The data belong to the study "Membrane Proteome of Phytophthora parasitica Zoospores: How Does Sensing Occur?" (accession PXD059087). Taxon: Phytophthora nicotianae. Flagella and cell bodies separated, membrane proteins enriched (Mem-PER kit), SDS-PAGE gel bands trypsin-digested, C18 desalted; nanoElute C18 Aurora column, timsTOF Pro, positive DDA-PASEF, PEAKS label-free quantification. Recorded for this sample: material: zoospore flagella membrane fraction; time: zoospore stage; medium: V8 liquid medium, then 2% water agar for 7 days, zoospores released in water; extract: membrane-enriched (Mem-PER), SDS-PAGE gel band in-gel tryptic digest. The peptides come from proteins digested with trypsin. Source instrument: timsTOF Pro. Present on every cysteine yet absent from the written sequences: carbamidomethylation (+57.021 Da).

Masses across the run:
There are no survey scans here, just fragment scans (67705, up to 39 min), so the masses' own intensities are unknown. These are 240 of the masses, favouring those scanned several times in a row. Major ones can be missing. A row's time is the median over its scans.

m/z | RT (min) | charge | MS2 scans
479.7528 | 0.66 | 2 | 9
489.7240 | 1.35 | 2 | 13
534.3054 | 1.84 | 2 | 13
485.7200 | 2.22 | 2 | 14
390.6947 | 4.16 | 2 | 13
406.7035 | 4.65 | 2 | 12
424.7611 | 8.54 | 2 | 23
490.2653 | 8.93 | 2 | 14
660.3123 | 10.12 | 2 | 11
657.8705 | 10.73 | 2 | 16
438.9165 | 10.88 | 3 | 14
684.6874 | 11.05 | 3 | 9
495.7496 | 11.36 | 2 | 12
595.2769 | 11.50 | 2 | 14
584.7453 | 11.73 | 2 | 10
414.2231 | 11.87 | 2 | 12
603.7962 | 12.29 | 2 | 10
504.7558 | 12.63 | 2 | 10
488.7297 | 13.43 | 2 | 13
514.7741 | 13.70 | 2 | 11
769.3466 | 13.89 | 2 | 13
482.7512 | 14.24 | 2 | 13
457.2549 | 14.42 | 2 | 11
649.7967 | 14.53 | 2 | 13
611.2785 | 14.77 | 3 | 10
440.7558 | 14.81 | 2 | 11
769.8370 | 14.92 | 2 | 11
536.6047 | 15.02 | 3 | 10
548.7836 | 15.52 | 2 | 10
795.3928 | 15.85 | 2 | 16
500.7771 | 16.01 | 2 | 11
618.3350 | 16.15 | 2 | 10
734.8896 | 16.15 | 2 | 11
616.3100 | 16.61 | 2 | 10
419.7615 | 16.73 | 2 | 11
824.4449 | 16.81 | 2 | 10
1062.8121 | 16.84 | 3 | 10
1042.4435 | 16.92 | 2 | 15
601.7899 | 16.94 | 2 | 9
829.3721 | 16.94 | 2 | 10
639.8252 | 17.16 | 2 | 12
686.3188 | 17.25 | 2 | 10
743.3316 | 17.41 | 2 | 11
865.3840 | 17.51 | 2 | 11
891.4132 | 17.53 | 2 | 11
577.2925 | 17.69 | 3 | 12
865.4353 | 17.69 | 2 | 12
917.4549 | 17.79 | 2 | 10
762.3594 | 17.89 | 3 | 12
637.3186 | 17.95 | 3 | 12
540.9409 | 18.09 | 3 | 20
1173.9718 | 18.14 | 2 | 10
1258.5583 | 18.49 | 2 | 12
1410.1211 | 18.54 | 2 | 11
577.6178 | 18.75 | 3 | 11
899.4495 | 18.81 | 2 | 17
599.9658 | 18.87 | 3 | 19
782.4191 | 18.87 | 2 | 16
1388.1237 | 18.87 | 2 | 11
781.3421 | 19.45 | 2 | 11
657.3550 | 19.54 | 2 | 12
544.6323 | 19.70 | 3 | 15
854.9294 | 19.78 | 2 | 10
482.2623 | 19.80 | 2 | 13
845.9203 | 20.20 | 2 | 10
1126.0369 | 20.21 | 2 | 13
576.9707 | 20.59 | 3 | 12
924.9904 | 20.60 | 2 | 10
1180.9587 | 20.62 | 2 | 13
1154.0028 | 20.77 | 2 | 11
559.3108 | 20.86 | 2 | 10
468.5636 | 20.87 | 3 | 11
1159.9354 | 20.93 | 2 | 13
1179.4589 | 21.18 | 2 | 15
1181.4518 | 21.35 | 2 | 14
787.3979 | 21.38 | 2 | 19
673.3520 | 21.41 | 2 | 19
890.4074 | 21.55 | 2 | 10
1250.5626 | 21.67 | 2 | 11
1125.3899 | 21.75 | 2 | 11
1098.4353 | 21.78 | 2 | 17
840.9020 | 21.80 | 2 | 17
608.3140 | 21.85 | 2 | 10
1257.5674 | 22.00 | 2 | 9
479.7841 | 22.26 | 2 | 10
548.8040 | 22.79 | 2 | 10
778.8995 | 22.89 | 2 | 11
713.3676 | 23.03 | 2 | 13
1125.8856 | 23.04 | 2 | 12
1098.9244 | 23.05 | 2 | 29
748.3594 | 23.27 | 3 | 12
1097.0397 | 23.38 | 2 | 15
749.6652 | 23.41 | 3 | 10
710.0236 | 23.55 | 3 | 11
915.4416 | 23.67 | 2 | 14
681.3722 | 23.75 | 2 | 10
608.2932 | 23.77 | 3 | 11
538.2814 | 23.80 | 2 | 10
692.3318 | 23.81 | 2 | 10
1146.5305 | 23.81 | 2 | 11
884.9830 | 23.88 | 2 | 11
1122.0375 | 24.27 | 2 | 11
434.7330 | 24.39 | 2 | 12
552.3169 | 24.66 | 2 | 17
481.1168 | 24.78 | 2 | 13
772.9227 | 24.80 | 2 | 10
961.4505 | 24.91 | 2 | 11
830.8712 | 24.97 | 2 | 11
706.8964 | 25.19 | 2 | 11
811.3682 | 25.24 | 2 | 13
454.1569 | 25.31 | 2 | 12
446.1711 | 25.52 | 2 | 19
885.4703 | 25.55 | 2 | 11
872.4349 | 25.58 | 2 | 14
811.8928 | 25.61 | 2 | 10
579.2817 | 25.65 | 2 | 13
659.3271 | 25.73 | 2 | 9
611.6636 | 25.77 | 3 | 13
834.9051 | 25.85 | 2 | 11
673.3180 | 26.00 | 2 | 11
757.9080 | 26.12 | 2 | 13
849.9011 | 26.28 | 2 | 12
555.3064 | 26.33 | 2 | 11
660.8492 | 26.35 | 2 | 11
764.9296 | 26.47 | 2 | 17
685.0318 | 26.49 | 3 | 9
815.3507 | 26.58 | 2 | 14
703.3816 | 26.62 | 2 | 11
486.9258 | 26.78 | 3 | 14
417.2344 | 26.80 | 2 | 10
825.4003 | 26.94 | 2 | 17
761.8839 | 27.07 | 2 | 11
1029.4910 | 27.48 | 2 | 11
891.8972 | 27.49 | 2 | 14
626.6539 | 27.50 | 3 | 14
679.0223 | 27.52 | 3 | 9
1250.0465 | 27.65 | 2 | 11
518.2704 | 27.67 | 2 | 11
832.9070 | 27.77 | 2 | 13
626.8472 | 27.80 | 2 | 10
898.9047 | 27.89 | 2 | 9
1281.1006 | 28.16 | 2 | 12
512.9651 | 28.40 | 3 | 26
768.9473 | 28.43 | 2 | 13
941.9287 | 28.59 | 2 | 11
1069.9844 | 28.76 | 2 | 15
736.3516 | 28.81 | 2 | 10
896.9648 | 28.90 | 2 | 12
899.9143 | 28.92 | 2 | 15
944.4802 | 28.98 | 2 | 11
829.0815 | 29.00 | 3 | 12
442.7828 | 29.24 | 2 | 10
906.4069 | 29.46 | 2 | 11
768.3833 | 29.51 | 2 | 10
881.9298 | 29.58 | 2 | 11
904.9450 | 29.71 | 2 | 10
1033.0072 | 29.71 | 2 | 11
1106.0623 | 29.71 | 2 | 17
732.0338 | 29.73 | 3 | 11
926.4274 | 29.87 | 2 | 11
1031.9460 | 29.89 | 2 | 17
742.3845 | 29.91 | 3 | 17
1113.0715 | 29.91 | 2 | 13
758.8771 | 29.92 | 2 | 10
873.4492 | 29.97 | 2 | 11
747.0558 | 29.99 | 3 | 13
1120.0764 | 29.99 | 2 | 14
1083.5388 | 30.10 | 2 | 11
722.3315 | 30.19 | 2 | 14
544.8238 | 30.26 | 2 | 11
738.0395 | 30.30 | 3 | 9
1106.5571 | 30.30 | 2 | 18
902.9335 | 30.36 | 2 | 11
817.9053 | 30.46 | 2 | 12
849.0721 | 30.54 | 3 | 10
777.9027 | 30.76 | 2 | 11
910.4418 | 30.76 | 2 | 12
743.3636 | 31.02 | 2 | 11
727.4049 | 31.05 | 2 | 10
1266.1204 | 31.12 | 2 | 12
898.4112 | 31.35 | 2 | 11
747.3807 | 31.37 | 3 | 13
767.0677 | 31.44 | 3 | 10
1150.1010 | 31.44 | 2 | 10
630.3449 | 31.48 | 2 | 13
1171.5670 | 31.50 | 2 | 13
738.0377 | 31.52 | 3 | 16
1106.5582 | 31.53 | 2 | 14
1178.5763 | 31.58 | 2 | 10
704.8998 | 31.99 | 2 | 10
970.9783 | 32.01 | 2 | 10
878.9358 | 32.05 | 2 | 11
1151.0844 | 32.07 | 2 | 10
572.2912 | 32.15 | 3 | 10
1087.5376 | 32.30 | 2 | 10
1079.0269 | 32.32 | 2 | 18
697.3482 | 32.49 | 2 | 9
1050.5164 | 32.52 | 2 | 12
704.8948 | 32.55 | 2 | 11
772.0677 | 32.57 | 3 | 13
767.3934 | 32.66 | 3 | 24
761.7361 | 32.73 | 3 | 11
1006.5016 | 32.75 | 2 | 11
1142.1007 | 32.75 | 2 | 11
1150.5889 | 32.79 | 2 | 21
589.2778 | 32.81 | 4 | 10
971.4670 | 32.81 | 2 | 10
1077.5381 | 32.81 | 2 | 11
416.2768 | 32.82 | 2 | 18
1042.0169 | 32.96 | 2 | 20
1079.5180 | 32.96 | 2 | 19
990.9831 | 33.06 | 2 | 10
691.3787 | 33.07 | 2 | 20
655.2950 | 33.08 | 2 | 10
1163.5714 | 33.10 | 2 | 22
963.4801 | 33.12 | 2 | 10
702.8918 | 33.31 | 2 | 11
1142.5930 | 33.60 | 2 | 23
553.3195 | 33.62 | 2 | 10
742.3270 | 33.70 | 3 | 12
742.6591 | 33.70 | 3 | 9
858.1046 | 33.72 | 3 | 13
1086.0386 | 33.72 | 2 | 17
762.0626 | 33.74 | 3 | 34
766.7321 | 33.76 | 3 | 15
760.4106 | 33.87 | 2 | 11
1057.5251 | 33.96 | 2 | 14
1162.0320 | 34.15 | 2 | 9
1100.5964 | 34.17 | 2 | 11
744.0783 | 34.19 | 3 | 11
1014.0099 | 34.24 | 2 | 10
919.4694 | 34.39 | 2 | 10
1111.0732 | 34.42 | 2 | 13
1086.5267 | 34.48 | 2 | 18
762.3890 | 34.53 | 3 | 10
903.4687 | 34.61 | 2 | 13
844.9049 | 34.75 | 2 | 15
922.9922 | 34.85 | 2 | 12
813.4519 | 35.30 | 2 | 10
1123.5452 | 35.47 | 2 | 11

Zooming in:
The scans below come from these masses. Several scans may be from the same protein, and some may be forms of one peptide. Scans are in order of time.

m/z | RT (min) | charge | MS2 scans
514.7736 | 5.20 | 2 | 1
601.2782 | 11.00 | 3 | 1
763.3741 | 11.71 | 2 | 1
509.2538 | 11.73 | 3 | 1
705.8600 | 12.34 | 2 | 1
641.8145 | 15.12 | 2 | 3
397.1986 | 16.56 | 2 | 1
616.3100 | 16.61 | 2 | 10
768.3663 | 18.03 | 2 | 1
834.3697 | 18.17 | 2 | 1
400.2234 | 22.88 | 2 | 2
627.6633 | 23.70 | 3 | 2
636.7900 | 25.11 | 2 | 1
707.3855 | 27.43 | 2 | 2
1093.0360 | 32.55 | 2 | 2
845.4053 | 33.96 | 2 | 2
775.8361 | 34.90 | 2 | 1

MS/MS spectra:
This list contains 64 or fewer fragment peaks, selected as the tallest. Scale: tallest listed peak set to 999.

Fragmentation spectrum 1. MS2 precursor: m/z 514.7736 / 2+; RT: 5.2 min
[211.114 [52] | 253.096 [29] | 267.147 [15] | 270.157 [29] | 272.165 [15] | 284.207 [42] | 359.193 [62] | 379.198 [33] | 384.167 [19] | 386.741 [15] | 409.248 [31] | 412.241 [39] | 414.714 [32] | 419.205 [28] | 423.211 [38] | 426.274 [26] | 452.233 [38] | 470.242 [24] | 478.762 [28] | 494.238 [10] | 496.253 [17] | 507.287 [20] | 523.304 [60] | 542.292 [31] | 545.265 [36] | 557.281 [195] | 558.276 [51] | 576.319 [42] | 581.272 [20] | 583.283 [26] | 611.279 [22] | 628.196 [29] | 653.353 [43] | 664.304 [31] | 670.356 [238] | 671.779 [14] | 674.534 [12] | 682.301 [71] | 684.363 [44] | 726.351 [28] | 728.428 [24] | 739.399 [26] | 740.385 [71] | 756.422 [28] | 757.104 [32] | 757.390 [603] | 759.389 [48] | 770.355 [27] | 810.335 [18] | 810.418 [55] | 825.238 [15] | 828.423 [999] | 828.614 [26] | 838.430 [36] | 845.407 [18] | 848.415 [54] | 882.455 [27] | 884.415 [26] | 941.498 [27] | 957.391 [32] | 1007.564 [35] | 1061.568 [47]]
Annotation: y4 (470.242), y5 +S (557.281), y6 +L (670.356), y7 +S (757.390), y7++ (379.198), y8 +A (828.423), y8++ (414.714), y9 +L (941.498), b3 +SLA (272.165), b4 +S (359.193), y2-NH3 (267.147), y4-H2O (452.233), y8-H2O (810.418), internal-DH (253.096)
Putative peptide: SLASLSADHK
Estimated confidence: secure
Alternatives: n/a

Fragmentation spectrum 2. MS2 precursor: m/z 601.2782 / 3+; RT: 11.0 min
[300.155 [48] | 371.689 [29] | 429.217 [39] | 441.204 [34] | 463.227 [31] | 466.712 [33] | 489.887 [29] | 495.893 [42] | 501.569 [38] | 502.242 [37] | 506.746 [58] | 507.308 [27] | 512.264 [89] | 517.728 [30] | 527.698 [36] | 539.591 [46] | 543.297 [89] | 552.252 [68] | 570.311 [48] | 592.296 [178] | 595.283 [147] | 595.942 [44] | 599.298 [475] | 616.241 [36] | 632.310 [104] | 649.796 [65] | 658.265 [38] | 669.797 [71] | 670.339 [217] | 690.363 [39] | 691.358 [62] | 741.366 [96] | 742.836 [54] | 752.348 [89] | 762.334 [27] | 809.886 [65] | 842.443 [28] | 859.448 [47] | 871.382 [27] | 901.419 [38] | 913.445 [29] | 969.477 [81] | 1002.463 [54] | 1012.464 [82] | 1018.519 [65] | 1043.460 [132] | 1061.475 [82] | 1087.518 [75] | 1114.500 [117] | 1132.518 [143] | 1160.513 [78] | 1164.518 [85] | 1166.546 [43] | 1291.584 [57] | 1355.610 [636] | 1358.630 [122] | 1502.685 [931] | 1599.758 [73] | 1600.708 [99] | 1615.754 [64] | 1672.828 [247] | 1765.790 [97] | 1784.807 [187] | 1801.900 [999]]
Annotation: y4 (512.264), y5 +S (599.298), y6 +A (670.339), y7 +A (741.366), y11++ (592.296), y12++ +D (649.796), y13 +G (1355.610), y14 +F (1502.685), y14+++ (501.569), y15 +L (1615.754), b3 +EGL (300.155), b10 (1061.475), b11 +A (1132.518), y11-NH3 (1166.546), y13-NH3++ (669.797), y14-H2O++ (742.836), b4-H2O (429.217), b10-H2O (1043.460), b11-H2O (1114.500), parent-H2O+++ (595.283), parent++ (901.419)
Putative peptide: EGLFGDRDGNAASAEHR
Estimated confidence: secure
Alternatives: n/a

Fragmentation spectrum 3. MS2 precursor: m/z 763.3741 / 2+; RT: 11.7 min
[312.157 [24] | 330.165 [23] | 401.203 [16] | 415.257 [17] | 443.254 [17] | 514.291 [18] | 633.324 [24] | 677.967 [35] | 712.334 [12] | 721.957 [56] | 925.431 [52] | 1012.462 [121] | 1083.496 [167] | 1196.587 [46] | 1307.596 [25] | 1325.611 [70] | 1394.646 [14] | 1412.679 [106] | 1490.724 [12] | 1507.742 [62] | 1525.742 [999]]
Annotation: y5 (633.324), y7 +YE (925.431), y8 +S (1012.462), y9 +A (1083.496), y10 +I (1196.587), y11 +E (1325.611), y12 +S (1412.679), b3 +LSE (330.165), b4 +I (443.254), b5 +A (514.291), y12-H2O (1394.646), b3-H2O (312.157), a4 (415.257), parent (1525.742), internal-SEIA (401.203)
Putative peptide: LSEIASYEDQKDK
Estimated confidence: secure
Alternatives: n/a

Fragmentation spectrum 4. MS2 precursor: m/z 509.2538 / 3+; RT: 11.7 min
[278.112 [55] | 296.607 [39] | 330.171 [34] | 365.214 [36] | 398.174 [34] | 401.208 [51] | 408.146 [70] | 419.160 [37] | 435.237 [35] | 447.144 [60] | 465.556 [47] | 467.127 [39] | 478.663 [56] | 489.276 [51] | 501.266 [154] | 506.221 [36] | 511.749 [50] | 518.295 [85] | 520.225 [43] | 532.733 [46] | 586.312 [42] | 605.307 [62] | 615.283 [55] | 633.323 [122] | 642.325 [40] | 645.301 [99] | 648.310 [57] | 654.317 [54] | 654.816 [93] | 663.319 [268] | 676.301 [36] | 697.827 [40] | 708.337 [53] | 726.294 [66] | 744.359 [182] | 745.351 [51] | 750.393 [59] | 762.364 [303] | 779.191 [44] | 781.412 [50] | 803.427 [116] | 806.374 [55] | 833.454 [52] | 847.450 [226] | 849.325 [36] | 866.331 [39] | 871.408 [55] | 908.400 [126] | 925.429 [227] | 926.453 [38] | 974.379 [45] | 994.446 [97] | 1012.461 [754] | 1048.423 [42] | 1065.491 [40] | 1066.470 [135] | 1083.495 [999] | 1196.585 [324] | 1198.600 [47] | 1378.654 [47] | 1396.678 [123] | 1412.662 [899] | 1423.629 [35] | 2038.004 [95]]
Same neutral mass as scan 3, at another charge and at about the same time. Shared peaks include scan 3's b3, y5, y7, y8, y9, y10 and y12.
Annotation: y4 (518.295), y5 +D (633.323), y6 +E (762.364), y7 +Y (925.429), y8 +S (1012.461), y9 +A (1083.495), y10 +I (1196.585), y11++ +E (663.319), y12 +S (1412.662), b3 +LSE (330.171), y4-NH3 (501.266), y6-H2O (744.359), y7-NH3 (908.400), y8-H2O (994.446), y9-H2O (1065.491), y9-NH3 (1066.470), y11-H2O++ (654.317), y12-H2O++ (697.827), internal-SEIA (401.208)
Putative peptide: LSEIASYEDQKDK
Estimated confidence: secure
Alternatives: n/a

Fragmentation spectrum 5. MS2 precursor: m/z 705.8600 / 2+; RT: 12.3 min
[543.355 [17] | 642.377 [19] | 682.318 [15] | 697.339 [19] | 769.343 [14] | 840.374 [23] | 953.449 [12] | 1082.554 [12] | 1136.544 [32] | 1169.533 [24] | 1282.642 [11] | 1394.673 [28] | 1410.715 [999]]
Annotation: y6 (769.343), y7 +A (840.374), y8 +I (953.449), y10 +SE (1169.533), b6 (642.377), b10 (1136.544), parent-NH3++ (697.339), parent (1410.715)
Putative peptide: KLSEIASYEDQK
Estimated confidence: probable
Alternatives: n/a

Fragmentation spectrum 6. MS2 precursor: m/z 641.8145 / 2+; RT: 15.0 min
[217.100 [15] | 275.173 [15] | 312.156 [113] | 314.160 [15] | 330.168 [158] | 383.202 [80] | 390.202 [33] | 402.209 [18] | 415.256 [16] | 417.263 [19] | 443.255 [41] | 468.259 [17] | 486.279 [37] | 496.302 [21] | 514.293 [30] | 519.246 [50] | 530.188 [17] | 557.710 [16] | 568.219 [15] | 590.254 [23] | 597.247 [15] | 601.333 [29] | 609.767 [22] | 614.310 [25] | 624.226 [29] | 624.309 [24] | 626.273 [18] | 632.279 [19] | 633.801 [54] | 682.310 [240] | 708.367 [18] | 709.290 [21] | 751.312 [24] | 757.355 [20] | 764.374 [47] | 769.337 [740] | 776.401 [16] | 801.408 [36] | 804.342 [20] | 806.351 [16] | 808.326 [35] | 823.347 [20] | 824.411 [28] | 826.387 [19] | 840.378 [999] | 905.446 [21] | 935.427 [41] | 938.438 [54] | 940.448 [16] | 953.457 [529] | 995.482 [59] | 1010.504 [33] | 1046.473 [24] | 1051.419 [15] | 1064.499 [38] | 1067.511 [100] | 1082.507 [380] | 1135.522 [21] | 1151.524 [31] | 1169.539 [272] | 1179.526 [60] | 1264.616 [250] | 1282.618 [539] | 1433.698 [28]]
Against scan 5, this peptide measures about 128.09 Da lighter. Recurring here: scan 5's y6, y7, y8 and y10. Shifted by that mass: scan 5's b6 to 514.293 (b5 here).
Annotation: y2 +QK (275.173), y3 +D (390.202), y4 +E (519.246), y5 +Y (682.310), y6 +S (769.337), y7 +A (840.378), y8 +I (953.457), y9 +E (1082.507), y10 +S (1169.539), b3 +LSE (330.168), b4 +I (443.255), b5 +A (514.293), b6 +S (601.333), b7 +Y (764.374), y7-NH3 (823.347), y9-H2O (1064.499), y10-H2O (1151.524), b3-H2O (312.156), a4 (415.256), parent (1282.618)
Putative peptide: LSEIASYEDQK
Estimated confidence: secure
Alternatives: n/a

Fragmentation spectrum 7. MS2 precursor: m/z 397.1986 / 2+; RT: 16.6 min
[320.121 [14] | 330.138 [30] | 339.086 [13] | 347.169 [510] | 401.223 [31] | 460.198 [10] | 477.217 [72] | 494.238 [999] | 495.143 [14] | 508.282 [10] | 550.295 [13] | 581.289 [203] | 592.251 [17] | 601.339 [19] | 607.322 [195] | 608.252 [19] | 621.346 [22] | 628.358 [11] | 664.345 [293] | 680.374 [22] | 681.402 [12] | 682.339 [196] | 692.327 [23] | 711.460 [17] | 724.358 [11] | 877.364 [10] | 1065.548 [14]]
Annotation: y3 +GDR (347.169), y4 +F (494.238), y5 +L (607.322), y6 +G (664.345), y3-NH3 (330.138), y4-NH3 (477.217)
Putative peptide: EGLFGDR
Estimated confidence: secure
Alternatives: n/a

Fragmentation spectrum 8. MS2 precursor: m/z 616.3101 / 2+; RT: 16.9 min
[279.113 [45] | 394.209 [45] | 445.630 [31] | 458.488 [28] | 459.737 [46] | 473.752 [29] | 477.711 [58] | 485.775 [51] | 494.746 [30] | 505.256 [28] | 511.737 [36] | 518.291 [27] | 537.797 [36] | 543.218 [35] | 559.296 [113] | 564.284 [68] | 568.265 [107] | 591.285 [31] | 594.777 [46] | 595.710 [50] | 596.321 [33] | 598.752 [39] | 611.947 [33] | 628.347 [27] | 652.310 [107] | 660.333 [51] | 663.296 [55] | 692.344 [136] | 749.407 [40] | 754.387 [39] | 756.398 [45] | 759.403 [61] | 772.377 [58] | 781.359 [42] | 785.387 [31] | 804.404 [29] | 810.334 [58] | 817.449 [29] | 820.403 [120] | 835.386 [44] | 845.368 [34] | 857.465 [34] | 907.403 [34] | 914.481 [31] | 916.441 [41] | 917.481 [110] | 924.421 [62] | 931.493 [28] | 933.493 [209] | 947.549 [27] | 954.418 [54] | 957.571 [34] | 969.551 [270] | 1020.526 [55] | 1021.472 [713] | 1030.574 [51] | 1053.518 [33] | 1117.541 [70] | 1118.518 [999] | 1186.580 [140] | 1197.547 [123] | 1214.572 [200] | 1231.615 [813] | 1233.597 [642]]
Annotation: nothing assigned
Putative peptide: none found

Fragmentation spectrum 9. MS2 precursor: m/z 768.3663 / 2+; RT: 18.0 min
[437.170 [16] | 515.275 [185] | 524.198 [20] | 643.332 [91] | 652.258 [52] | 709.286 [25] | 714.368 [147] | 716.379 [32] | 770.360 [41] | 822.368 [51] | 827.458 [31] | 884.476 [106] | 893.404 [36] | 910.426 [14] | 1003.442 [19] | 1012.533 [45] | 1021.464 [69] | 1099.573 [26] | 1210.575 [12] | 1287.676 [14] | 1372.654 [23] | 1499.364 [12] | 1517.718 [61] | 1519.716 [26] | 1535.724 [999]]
Annotation: y4 (515.275), y5 +Q (643.332), y6 +A (714.368), y7 +I (827.458), y8 +G (884.476), y9 +Q (1012.533), y10 +S (1099.573), y13 +SGE (1372.654), b4 (437.170), b5 +S (524.198), b6 +Q (652.258), b7 +G (709.286), b8 +I (822.368), b9 +A (893.404), b10 +Q (1021.464), b10-H2O (1003.442), parent (1535.724)
Putative peptide: YSGESQGIAQPGWR
Estimated confidence: secure
Alternatives: n/a

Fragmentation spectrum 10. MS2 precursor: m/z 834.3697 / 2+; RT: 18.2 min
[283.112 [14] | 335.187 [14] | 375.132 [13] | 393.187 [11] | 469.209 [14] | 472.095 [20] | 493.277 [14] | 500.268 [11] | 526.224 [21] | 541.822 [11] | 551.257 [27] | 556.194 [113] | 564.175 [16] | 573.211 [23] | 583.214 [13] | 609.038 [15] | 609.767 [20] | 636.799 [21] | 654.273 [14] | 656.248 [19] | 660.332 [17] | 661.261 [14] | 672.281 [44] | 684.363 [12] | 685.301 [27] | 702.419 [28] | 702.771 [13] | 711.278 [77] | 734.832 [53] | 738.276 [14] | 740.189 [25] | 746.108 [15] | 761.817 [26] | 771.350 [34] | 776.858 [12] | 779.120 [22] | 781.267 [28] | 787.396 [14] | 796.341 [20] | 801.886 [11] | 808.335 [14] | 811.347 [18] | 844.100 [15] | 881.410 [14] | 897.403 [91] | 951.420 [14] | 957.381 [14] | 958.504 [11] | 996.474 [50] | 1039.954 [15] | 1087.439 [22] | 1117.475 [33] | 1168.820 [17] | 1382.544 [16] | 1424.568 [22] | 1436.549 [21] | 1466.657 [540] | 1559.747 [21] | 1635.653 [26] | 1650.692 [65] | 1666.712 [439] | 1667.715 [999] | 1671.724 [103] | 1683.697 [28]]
Annotation: y5 (551.257), y6 +C (711.278), y12++ (685.301), y13 +P (1466.657), b5 (573.211), b6 +V (672.281), b7 +V (771.350), b10 +SVC (1117.475), b5-NH3 (556.194), b6-H2O (654.273)
Putative peptide: SNPNCVVSVCGEMSK
Estimated confidence: secure
Alternatives: n/a

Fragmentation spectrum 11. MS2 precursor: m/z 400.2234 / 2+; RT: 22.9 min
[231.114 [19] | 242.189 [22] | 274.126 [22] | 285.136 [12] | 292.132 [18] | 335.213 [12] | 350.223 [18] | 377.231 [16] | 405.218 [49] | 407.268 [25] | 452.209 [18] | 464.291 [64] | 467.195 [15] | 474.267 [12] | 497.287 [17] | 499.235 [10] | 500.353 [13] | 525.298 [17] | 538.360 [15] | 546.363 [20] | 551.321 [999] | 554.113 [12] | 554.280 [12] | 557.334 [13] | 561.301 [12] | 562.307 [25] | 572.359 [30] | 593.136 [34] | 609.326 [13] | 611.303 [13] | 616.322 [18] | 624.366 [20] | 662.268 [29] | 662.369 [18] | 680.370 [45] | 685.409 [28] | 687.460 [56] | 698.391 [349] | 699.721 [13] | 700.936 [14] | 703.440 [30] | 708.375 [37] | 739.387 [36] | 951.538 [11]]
Annotation: y3 +FLK (407.268), y4 +G (464.291), y5 +S (551.321), y6 +F (698.391), y6-H2O (680.370), b2-H2O (231.114)
Putative peptide: TFSGFLK
Estimated confidence: secure
Alternatives: n/a

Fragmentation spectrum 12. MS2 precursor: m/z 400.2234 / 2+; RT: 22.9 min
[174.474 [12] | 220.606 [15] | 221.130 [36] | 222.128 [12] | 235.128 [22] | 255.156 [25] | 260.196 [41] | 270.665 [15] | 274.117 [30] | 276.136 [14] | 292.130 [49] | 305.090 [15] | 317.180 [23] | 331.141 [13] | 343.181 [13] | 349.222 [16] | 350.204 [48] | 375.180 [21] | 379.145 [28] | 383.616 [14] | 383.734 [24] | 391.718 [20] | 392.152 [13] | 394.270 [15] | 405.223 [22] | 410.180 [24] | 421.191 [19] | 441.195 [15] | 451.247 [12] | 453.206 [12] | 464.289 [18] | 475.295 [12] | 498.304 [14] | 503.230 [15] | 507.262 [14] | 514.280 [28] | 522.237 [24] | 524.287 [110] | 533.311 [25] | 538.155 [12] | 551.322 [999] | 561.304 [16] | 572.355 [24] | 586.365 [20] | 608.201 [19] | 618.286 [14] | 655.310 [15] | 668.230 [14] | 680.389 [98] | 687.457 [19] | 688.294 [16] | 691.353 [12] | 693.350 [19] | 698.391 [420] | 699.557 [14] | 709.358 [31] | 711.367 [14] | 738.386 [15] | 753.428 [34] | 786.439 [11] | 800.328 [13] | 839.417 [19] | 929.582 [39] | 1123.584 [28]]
The same precursor as scan 11 and at about the same time. The peaks in common include that scan's y4, y5 and y6.
Annotation: y2 +LK (260.196), y4 +GF (464.289), y5 +S (551.322), y6 +F (698.391), y5-H2O (533.311), y6-H2O (680.389), b5-H2O (522.237), a2 (221.130), internal-FSG-H2O (274.117), internal-FSG (292.130)
Putative peptide: TFSGFLK
Estimated confidence: probable
Alternatives: n/a

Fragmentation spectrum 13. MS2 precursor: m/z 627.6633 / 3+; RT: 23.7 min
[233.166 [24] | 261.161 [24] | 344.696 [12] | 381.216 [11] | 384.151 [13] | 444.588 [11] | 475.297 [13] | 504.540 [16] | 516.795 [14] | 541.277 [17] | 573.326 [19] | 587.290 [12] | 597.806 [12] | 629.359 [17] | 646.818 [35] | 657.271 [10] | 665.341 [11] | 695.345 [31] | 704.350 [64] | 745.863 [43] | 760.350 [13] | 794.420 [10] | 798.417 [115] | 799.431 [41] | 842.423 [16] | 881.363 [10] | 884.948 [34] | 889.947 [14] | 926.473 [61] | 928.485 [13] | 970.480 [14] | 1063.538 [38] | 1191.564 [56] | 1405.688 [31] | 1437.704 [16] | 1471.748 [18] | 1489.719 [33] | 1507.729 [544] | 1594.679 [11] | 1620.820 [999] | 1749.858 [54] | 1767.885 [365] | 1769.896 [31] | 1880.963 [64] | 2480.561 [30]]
Annotation: y6 (798.417), y7 +Q (926.473), y8 +H (1063.538), y11++ +TGA (646.818), y13 +TN (1507.729), y14 +I (1620.820), y15 +F (1767.885), b2 +IF (261.161), b4 +IT (475.297), y10-H2O++ (587.290), y13-H2O (1489.719), y13-NH3++ (745.863), y15-H2O (1749.858), a2 (233.166), parent (1880.963)
Putative peptide: IFITNTGAHQPSYIYR
Estimated confidence: secure
Alternatives: n/a

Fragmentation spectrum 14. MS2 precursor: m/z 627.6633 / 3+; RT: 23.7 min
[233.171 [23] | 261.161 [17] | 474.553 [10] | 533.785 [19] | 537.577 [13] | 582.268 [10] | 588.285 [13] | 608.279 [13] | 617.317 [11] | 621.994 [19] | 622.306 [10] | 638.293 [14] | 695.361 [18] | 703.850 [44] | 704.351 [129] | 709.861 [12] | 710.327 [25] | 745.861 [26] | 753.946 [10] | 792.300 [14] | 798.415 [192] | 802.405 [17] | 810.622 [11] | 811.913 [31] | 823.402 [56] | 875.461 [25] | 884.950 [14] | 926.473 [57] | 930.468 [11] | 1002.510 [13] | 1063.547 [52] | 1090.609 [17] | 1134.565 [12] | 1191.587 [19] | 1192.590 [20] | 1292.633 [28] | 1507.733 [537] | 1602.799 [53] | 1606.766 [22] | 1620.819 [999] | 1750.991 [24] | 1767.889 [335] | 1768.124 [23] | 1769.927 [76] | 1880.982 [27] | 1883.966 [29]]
Same precursor as scan 13 and at about the same time. The peaks in common include that scan's b2, y6, y7, y8, y13, y14 and y15.
Annotation: y6 (798.415), y7 +Q (926.473), y8 +H (1063.547), y9 +A (1134.565), y10 +G (1191.587), y11 +T (1292.633), y12++ +N (703.850), y13 +T (1507.733), y14 +I (1620.819), y15 +F (1767.889), b2 +IF (261.161), y13-NH3++ (745.861), y14-H2O (1602.799), y14-NH3++ (802.405), parent-NH3+++ (621.994), parent (1880.982), y10 iso1 (1192.590)
Putative peptide: IFITNTGAHQPSYIYR
Estimated confidence: secure
Alternatives: n/a

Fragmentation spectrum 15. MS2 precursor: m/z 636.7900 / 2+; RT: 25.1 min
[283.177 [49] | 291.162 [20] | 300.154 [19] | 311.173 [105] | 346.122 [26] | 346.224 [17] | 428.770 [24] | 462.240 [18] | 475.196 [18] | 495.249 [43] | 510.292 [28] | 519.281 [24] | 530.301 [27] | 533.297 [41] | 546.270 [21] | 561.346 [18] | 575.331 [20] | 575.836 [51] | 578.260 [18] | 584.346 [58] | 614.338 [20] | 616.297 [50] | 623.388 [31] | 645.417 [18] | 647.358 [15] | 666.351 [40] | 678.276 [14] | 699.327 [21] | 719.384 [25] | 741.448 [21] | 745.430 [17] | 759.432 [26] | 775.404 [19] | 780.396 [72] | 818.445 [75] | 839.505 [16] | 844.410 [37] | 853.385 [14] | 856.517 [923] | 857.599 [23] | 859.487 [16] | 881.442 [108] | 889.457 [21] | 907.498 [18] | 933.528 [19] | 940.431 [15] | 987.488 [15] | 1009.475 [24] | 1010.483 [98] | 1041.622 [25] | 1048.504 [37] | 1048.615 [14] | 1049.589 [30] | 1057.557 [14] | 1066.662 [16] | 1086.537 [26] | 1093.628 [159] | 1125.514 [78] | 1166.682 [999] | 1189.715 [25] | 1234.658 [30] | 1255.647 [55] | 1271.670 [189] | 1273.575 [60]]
Annotation: y5 (519.281), y6 +F (666.351), y7 +N (780.396), y8 +T (881.442), y9 +E (1010.483), y10 +D (1125.514)
Putative peptide: FDETNFIDGSK
Estimated confidence: probable
Alternatives: n/a

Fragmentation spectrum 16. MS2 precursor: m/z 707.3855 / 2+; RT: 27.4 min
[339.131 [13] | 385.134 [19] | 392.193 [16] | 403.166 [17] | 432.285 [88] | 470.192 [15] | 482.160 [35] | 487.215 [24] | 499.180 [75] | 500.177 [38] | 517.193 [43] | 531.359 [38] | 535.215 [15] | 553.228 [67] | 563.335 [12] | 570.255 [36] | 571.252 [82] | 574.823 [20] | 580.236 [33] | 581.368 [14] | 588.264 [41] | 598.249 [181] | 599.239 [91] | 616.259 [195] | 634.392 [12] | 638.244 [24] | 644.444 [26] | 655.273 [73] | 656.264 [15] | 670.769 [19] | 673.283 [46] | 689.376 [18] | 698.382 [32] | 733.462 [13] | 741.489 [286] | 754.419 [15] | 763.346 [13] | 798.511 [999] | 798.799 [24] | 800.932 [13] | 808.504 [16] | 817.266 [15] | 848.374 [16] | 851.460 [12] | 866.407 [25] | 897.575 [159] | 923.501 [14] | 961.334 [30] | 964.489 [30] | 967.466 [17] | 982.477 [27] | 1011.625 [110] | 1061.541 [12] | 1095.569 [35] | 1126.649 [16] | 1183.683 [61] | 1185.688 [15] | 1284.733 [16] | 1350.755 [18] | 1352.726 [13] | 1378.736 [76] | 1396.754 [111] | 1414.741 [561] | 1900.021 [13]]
Annotation: y4 (432.285), y5 +V (531.359), y6 +L (644.444), y7 +P (741.489), y8 +G (798.511), y9 +V (897.575), y10 +N (1011.625), y11 +D (1126.649), y12 +G (1183.683), y13 +T (1284.733), b5 (517.193), b6 +V (616.259), b7 +G (673.283), b10 +PLV (982.477), b11 +L (1095.569), b4-H2O (385.134), b5-H2O (499.180), b6-H2O (598.249), b6-NH3 (599.239), b7-H2O (655.273), b7-NH3 (656.264), b9-NH3 (866.407), b10-H2O (964.489), a6 (588.264), parent-H2O++ (698.382)
Putative peptide: ETGDNVGPLVLTAK
Estimated confidence: secure
Alternatives: n/a

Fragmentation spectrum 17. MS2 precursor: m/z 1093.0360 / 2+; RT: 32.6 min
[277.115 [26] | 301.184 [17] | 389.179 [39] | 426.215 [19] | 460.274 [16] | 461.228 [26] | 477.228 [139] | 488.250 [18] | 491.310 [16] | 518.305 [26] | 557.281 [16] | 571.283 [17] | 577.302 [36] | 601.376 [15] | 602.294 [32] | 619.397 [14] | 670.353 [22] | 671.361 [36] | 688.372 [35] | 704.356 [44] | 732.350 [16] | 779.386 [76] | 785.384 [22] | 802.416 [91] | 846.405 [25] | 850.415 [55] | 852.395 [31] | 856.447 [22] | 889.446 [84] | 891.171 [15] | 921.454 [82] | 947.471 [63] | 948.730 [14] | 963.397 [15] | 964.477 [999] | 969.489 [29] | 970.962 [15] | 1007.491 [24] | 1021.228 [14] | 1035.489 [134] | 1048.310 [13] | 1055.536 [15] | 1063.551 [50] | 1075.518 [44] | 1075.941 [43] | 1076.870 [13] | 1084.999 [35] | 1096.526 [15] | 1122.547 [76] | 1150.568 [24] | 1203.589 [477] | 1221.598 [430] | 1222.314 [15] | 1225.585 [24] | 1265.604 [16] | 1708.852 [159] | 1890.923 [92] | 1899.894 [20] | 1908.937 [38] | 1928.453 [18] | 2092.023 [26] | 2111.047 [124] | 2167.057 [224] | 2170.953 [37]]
Annotation: nothing assigned
Putative peptide: not identified

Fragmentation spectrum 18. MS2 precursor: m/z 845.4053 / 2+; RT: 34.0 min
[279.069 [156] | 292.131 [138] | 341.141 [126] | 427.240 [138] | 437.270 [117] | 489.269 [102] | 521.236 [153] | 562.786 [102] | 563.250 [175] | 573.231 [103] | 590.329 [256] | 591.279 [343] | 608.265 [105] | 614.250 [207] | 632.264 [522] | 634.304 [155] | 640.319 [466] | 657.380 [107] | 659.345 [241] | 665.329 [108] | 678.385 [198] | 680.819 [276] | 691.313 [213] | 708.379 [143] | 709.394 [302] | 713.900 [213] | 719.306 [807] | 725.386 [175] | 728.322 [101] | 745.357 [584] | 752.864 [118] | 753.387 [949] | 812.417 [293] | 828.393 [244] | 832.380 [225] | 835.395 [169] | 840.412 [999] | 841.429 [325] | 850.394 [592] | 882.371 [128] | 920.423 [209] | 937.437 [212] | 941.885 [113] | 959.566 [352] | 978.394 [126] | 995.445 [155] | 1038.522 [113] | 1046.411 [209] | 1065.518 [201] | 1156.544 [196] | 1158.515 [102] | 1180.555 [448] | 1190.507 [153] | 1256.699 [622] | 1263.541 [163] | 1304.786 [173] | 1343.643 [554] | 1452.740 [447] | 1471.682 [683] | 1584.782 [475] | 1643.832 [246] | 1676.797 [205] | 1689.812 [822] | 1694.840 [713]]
Annotation: y7 (850.394), y8 +S (937.437), y10 +YY (1263.541), b5 (590.329), b6 +Y (753.387), b7 +S (840.412), b9 +PQ (1065.518), b10 +D (1180.555), b12 +YQ (1471.682), b13 +L (1584.782), y5-NH3 (608.265), y7-H2O (832.380), a6 (725.386), a7 (812.417), parent (1689.812), internal-PQDYQL (745.357)
Putative peptide: LLAEYYSPQDYQLS
Estimated confidence: secure
Alternatives: n/a

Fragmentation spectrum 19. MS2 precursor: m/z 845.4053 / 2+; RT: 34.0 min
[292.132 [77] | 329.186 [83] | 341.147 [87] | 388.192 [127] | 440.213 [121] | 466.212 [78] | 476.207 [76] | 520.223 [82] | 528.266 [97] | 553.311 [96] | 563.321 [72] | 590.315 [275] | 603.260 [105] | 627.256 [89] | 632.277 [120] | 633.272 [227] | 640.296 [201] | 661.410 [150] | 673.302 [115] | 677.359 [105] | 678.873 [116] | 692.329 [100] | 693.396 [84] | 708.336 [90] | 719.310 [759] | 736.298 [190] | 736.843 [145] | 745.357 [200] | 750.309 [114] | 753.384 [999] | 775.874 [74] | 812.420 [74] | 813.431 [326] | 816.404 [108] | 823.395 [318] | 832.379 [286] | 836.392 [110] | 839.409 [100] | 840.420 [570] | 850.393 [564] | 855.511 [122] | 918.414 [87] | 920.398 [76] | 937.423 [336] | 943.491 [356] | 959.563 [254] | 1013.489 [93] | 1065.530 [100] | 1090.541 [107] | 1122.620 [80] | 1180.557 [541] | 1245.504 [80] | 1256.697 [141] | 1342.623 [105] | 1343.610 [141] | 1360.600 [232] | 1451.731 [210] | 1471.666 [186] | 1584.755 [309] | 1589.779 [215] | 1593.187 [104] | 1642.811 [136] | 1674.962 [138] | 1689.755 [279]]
Same precursor as scan 18 and at about the same time. Shared peaks include scan 18's b6, b7, b9, b10, b12, b13, y7 and y8.
Annotation: y7 (850.393), y8 +S (937.423), b5 (590.315), b6 +Y (753.384), b7 +S (840.420), b9 +PQ (1065.530), b10 +D (1180.557), b11 +Y (1343.610), b12 +Q (1471.666), b13 +L (1584.755), y3-H2O (329.186), y7-H2O (832.379), y8-NH3 (920.398), a7 (812.420), parent-H2O++ (836.392), internal-PQD (341.147)
Putative peptide: LLAEYYSPQDYQLS
Estimated confidence: secure
Alternatives: n/a

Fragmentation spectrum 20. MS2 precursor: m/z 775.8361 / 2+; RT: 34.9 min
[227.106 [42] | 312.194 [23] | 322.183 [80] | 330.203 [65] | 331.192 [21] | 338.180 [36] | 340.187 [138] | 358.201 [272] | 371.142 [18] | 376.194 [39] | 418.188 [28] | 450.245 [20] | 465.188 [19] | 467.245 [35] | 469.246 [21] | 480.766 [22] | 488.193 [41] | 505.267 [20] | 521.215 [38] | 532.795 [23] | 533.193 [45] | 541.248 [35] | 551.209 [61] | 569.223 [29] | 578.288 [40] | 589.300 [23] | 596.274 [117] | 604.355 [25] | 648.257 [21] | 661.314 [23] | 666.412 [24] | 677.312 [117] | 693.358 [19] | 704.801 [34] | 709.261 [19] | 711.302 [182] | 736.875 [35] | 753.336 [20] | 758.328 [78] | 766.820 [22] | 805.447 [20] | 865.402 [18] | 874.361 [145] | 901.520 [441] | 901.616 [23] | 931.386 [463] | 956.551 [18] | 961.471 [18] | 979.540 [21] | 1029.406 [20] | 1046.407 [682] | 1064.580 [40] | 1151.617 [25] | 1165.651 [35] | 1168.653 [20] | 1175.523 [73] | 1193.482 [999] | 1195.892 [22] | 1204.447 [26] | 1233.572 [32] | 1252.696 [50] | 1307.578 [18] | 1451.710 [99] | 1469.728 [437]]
Annotation: y2 +YR (338.180), y4 +EE (596.274), y5 +D (711.302), y6 +Y (874.361), y7 +G (931.386), y8 +D (1046.407), y9 +F (1193.482), b3 +[Acetyl]-TTI (358.201), b4 +F (505.267), b6 +DG (677.312), b2-H2O (227.106), b3-H2O (340.187), a3 (330.203), parent-H2O++ (766.820)
Putative peptide: [Acetyl]-TTIFDGYDEEYR
Estimated confidence: secure
Alternatives: n/a

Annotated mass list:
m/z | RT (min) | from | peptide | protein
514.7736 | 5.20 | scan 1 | SLASLSADHK | Vesicle transport v-SNARE N-terminal domain-containing protein (W2LH36)
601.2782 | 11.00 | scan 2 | EGLFGDRDGNAASAEHR | Vesicle transport v-SNARE N-terminal domain-containing protein (W2LH36)
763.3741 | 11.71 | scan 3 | LSEIASYEDQKDK | Vesicle transport v-SNARE N-terminal domain-containing protein (W2LH36)
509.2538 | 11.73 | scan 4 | LSEIASYEDQKDK | Vesicle transport v-SNARE N-terminal domain-containing protein (W2LH36)
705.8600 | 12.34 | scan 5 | KLSEIASYEDQK | Vesicle transport v-SNARE N-terminal domain-containing protein (W2LH36)
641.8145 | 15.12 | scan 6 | LSEIASYEDQK | Vesicle transport v-SNARE N-terminal domain-containing protein (W2LH36)
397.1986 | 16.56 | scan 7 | EGLFGDR | Vesicle transport v-SNARE N-terminal domain-containing protein (W2LH36)
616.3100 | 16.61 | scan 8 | unassigned | -
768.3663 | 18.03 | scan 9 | YSGESQGIAQPGWR | Hexose transporter 1 (W2H926)
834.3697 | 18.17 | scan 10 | SNPNCVVSVCGEMSK | RxLR effector protein (W2GRP6)
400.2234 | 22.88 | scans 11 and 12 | TFSGFLK | Iron-binding zinc finger CDGSH type domain-containing protein (W2L9W8)
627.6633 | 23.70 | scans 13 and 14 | IFITNTGAHQPSYIYR | Translation initiation factor eIF2B subunit beta (W2JJ67)
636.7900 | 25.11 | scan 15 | FDETNFIDGSK | RxLR effector protein (W2GRP6)
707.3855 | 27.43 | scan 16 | ETGDNVGPLVLTAK | Iron-binding zinc finger CDGSH type domain-containing protein (W2L9W8)
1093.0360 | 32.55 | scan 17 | unassigned | -
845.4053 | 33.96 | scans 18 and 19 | LLAEYYSPQDYQLS | Translation initiation factor eIF2B subunit beta (W2JJ67)
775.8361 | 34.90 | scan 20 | [Acetyl]-TTIFDGYDEEYR | Vesicle transport v-SNARE N-terminal domain-containing protein (W2LH36)

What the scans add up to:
- Scans 1, 2, 3, 4, 5, 6, 7 and 20: 7 peptides of Vesicle transport v-SNARE N-terminal domain-containing protein (L914_06445, W2LH36). These scans cover residues 2-13, 22-35, 82-91 and 100-116 of its 219 residues.
- Scans 10 and 15: 2 peptides of RxLR effector protein (L915_10158, W2GRP6). These scans cover residues 110-124 and 172-182 of its 208 residues.
- Scans 11, 12 and 16: 2 peptides of Iron-binding zinc finger CDGSH type domain-containing protein (L917_07814, W2L9W8). These scans cover residues 24-30 and 119-132 of its 134 residues.
- Scans 13, 14, 18 and 19: 2 peptides of Translation initiation factor eIF2B subunit beta (AM587_10008458, W2JJ67). These scans cover residues 334-363 of its 363 residues.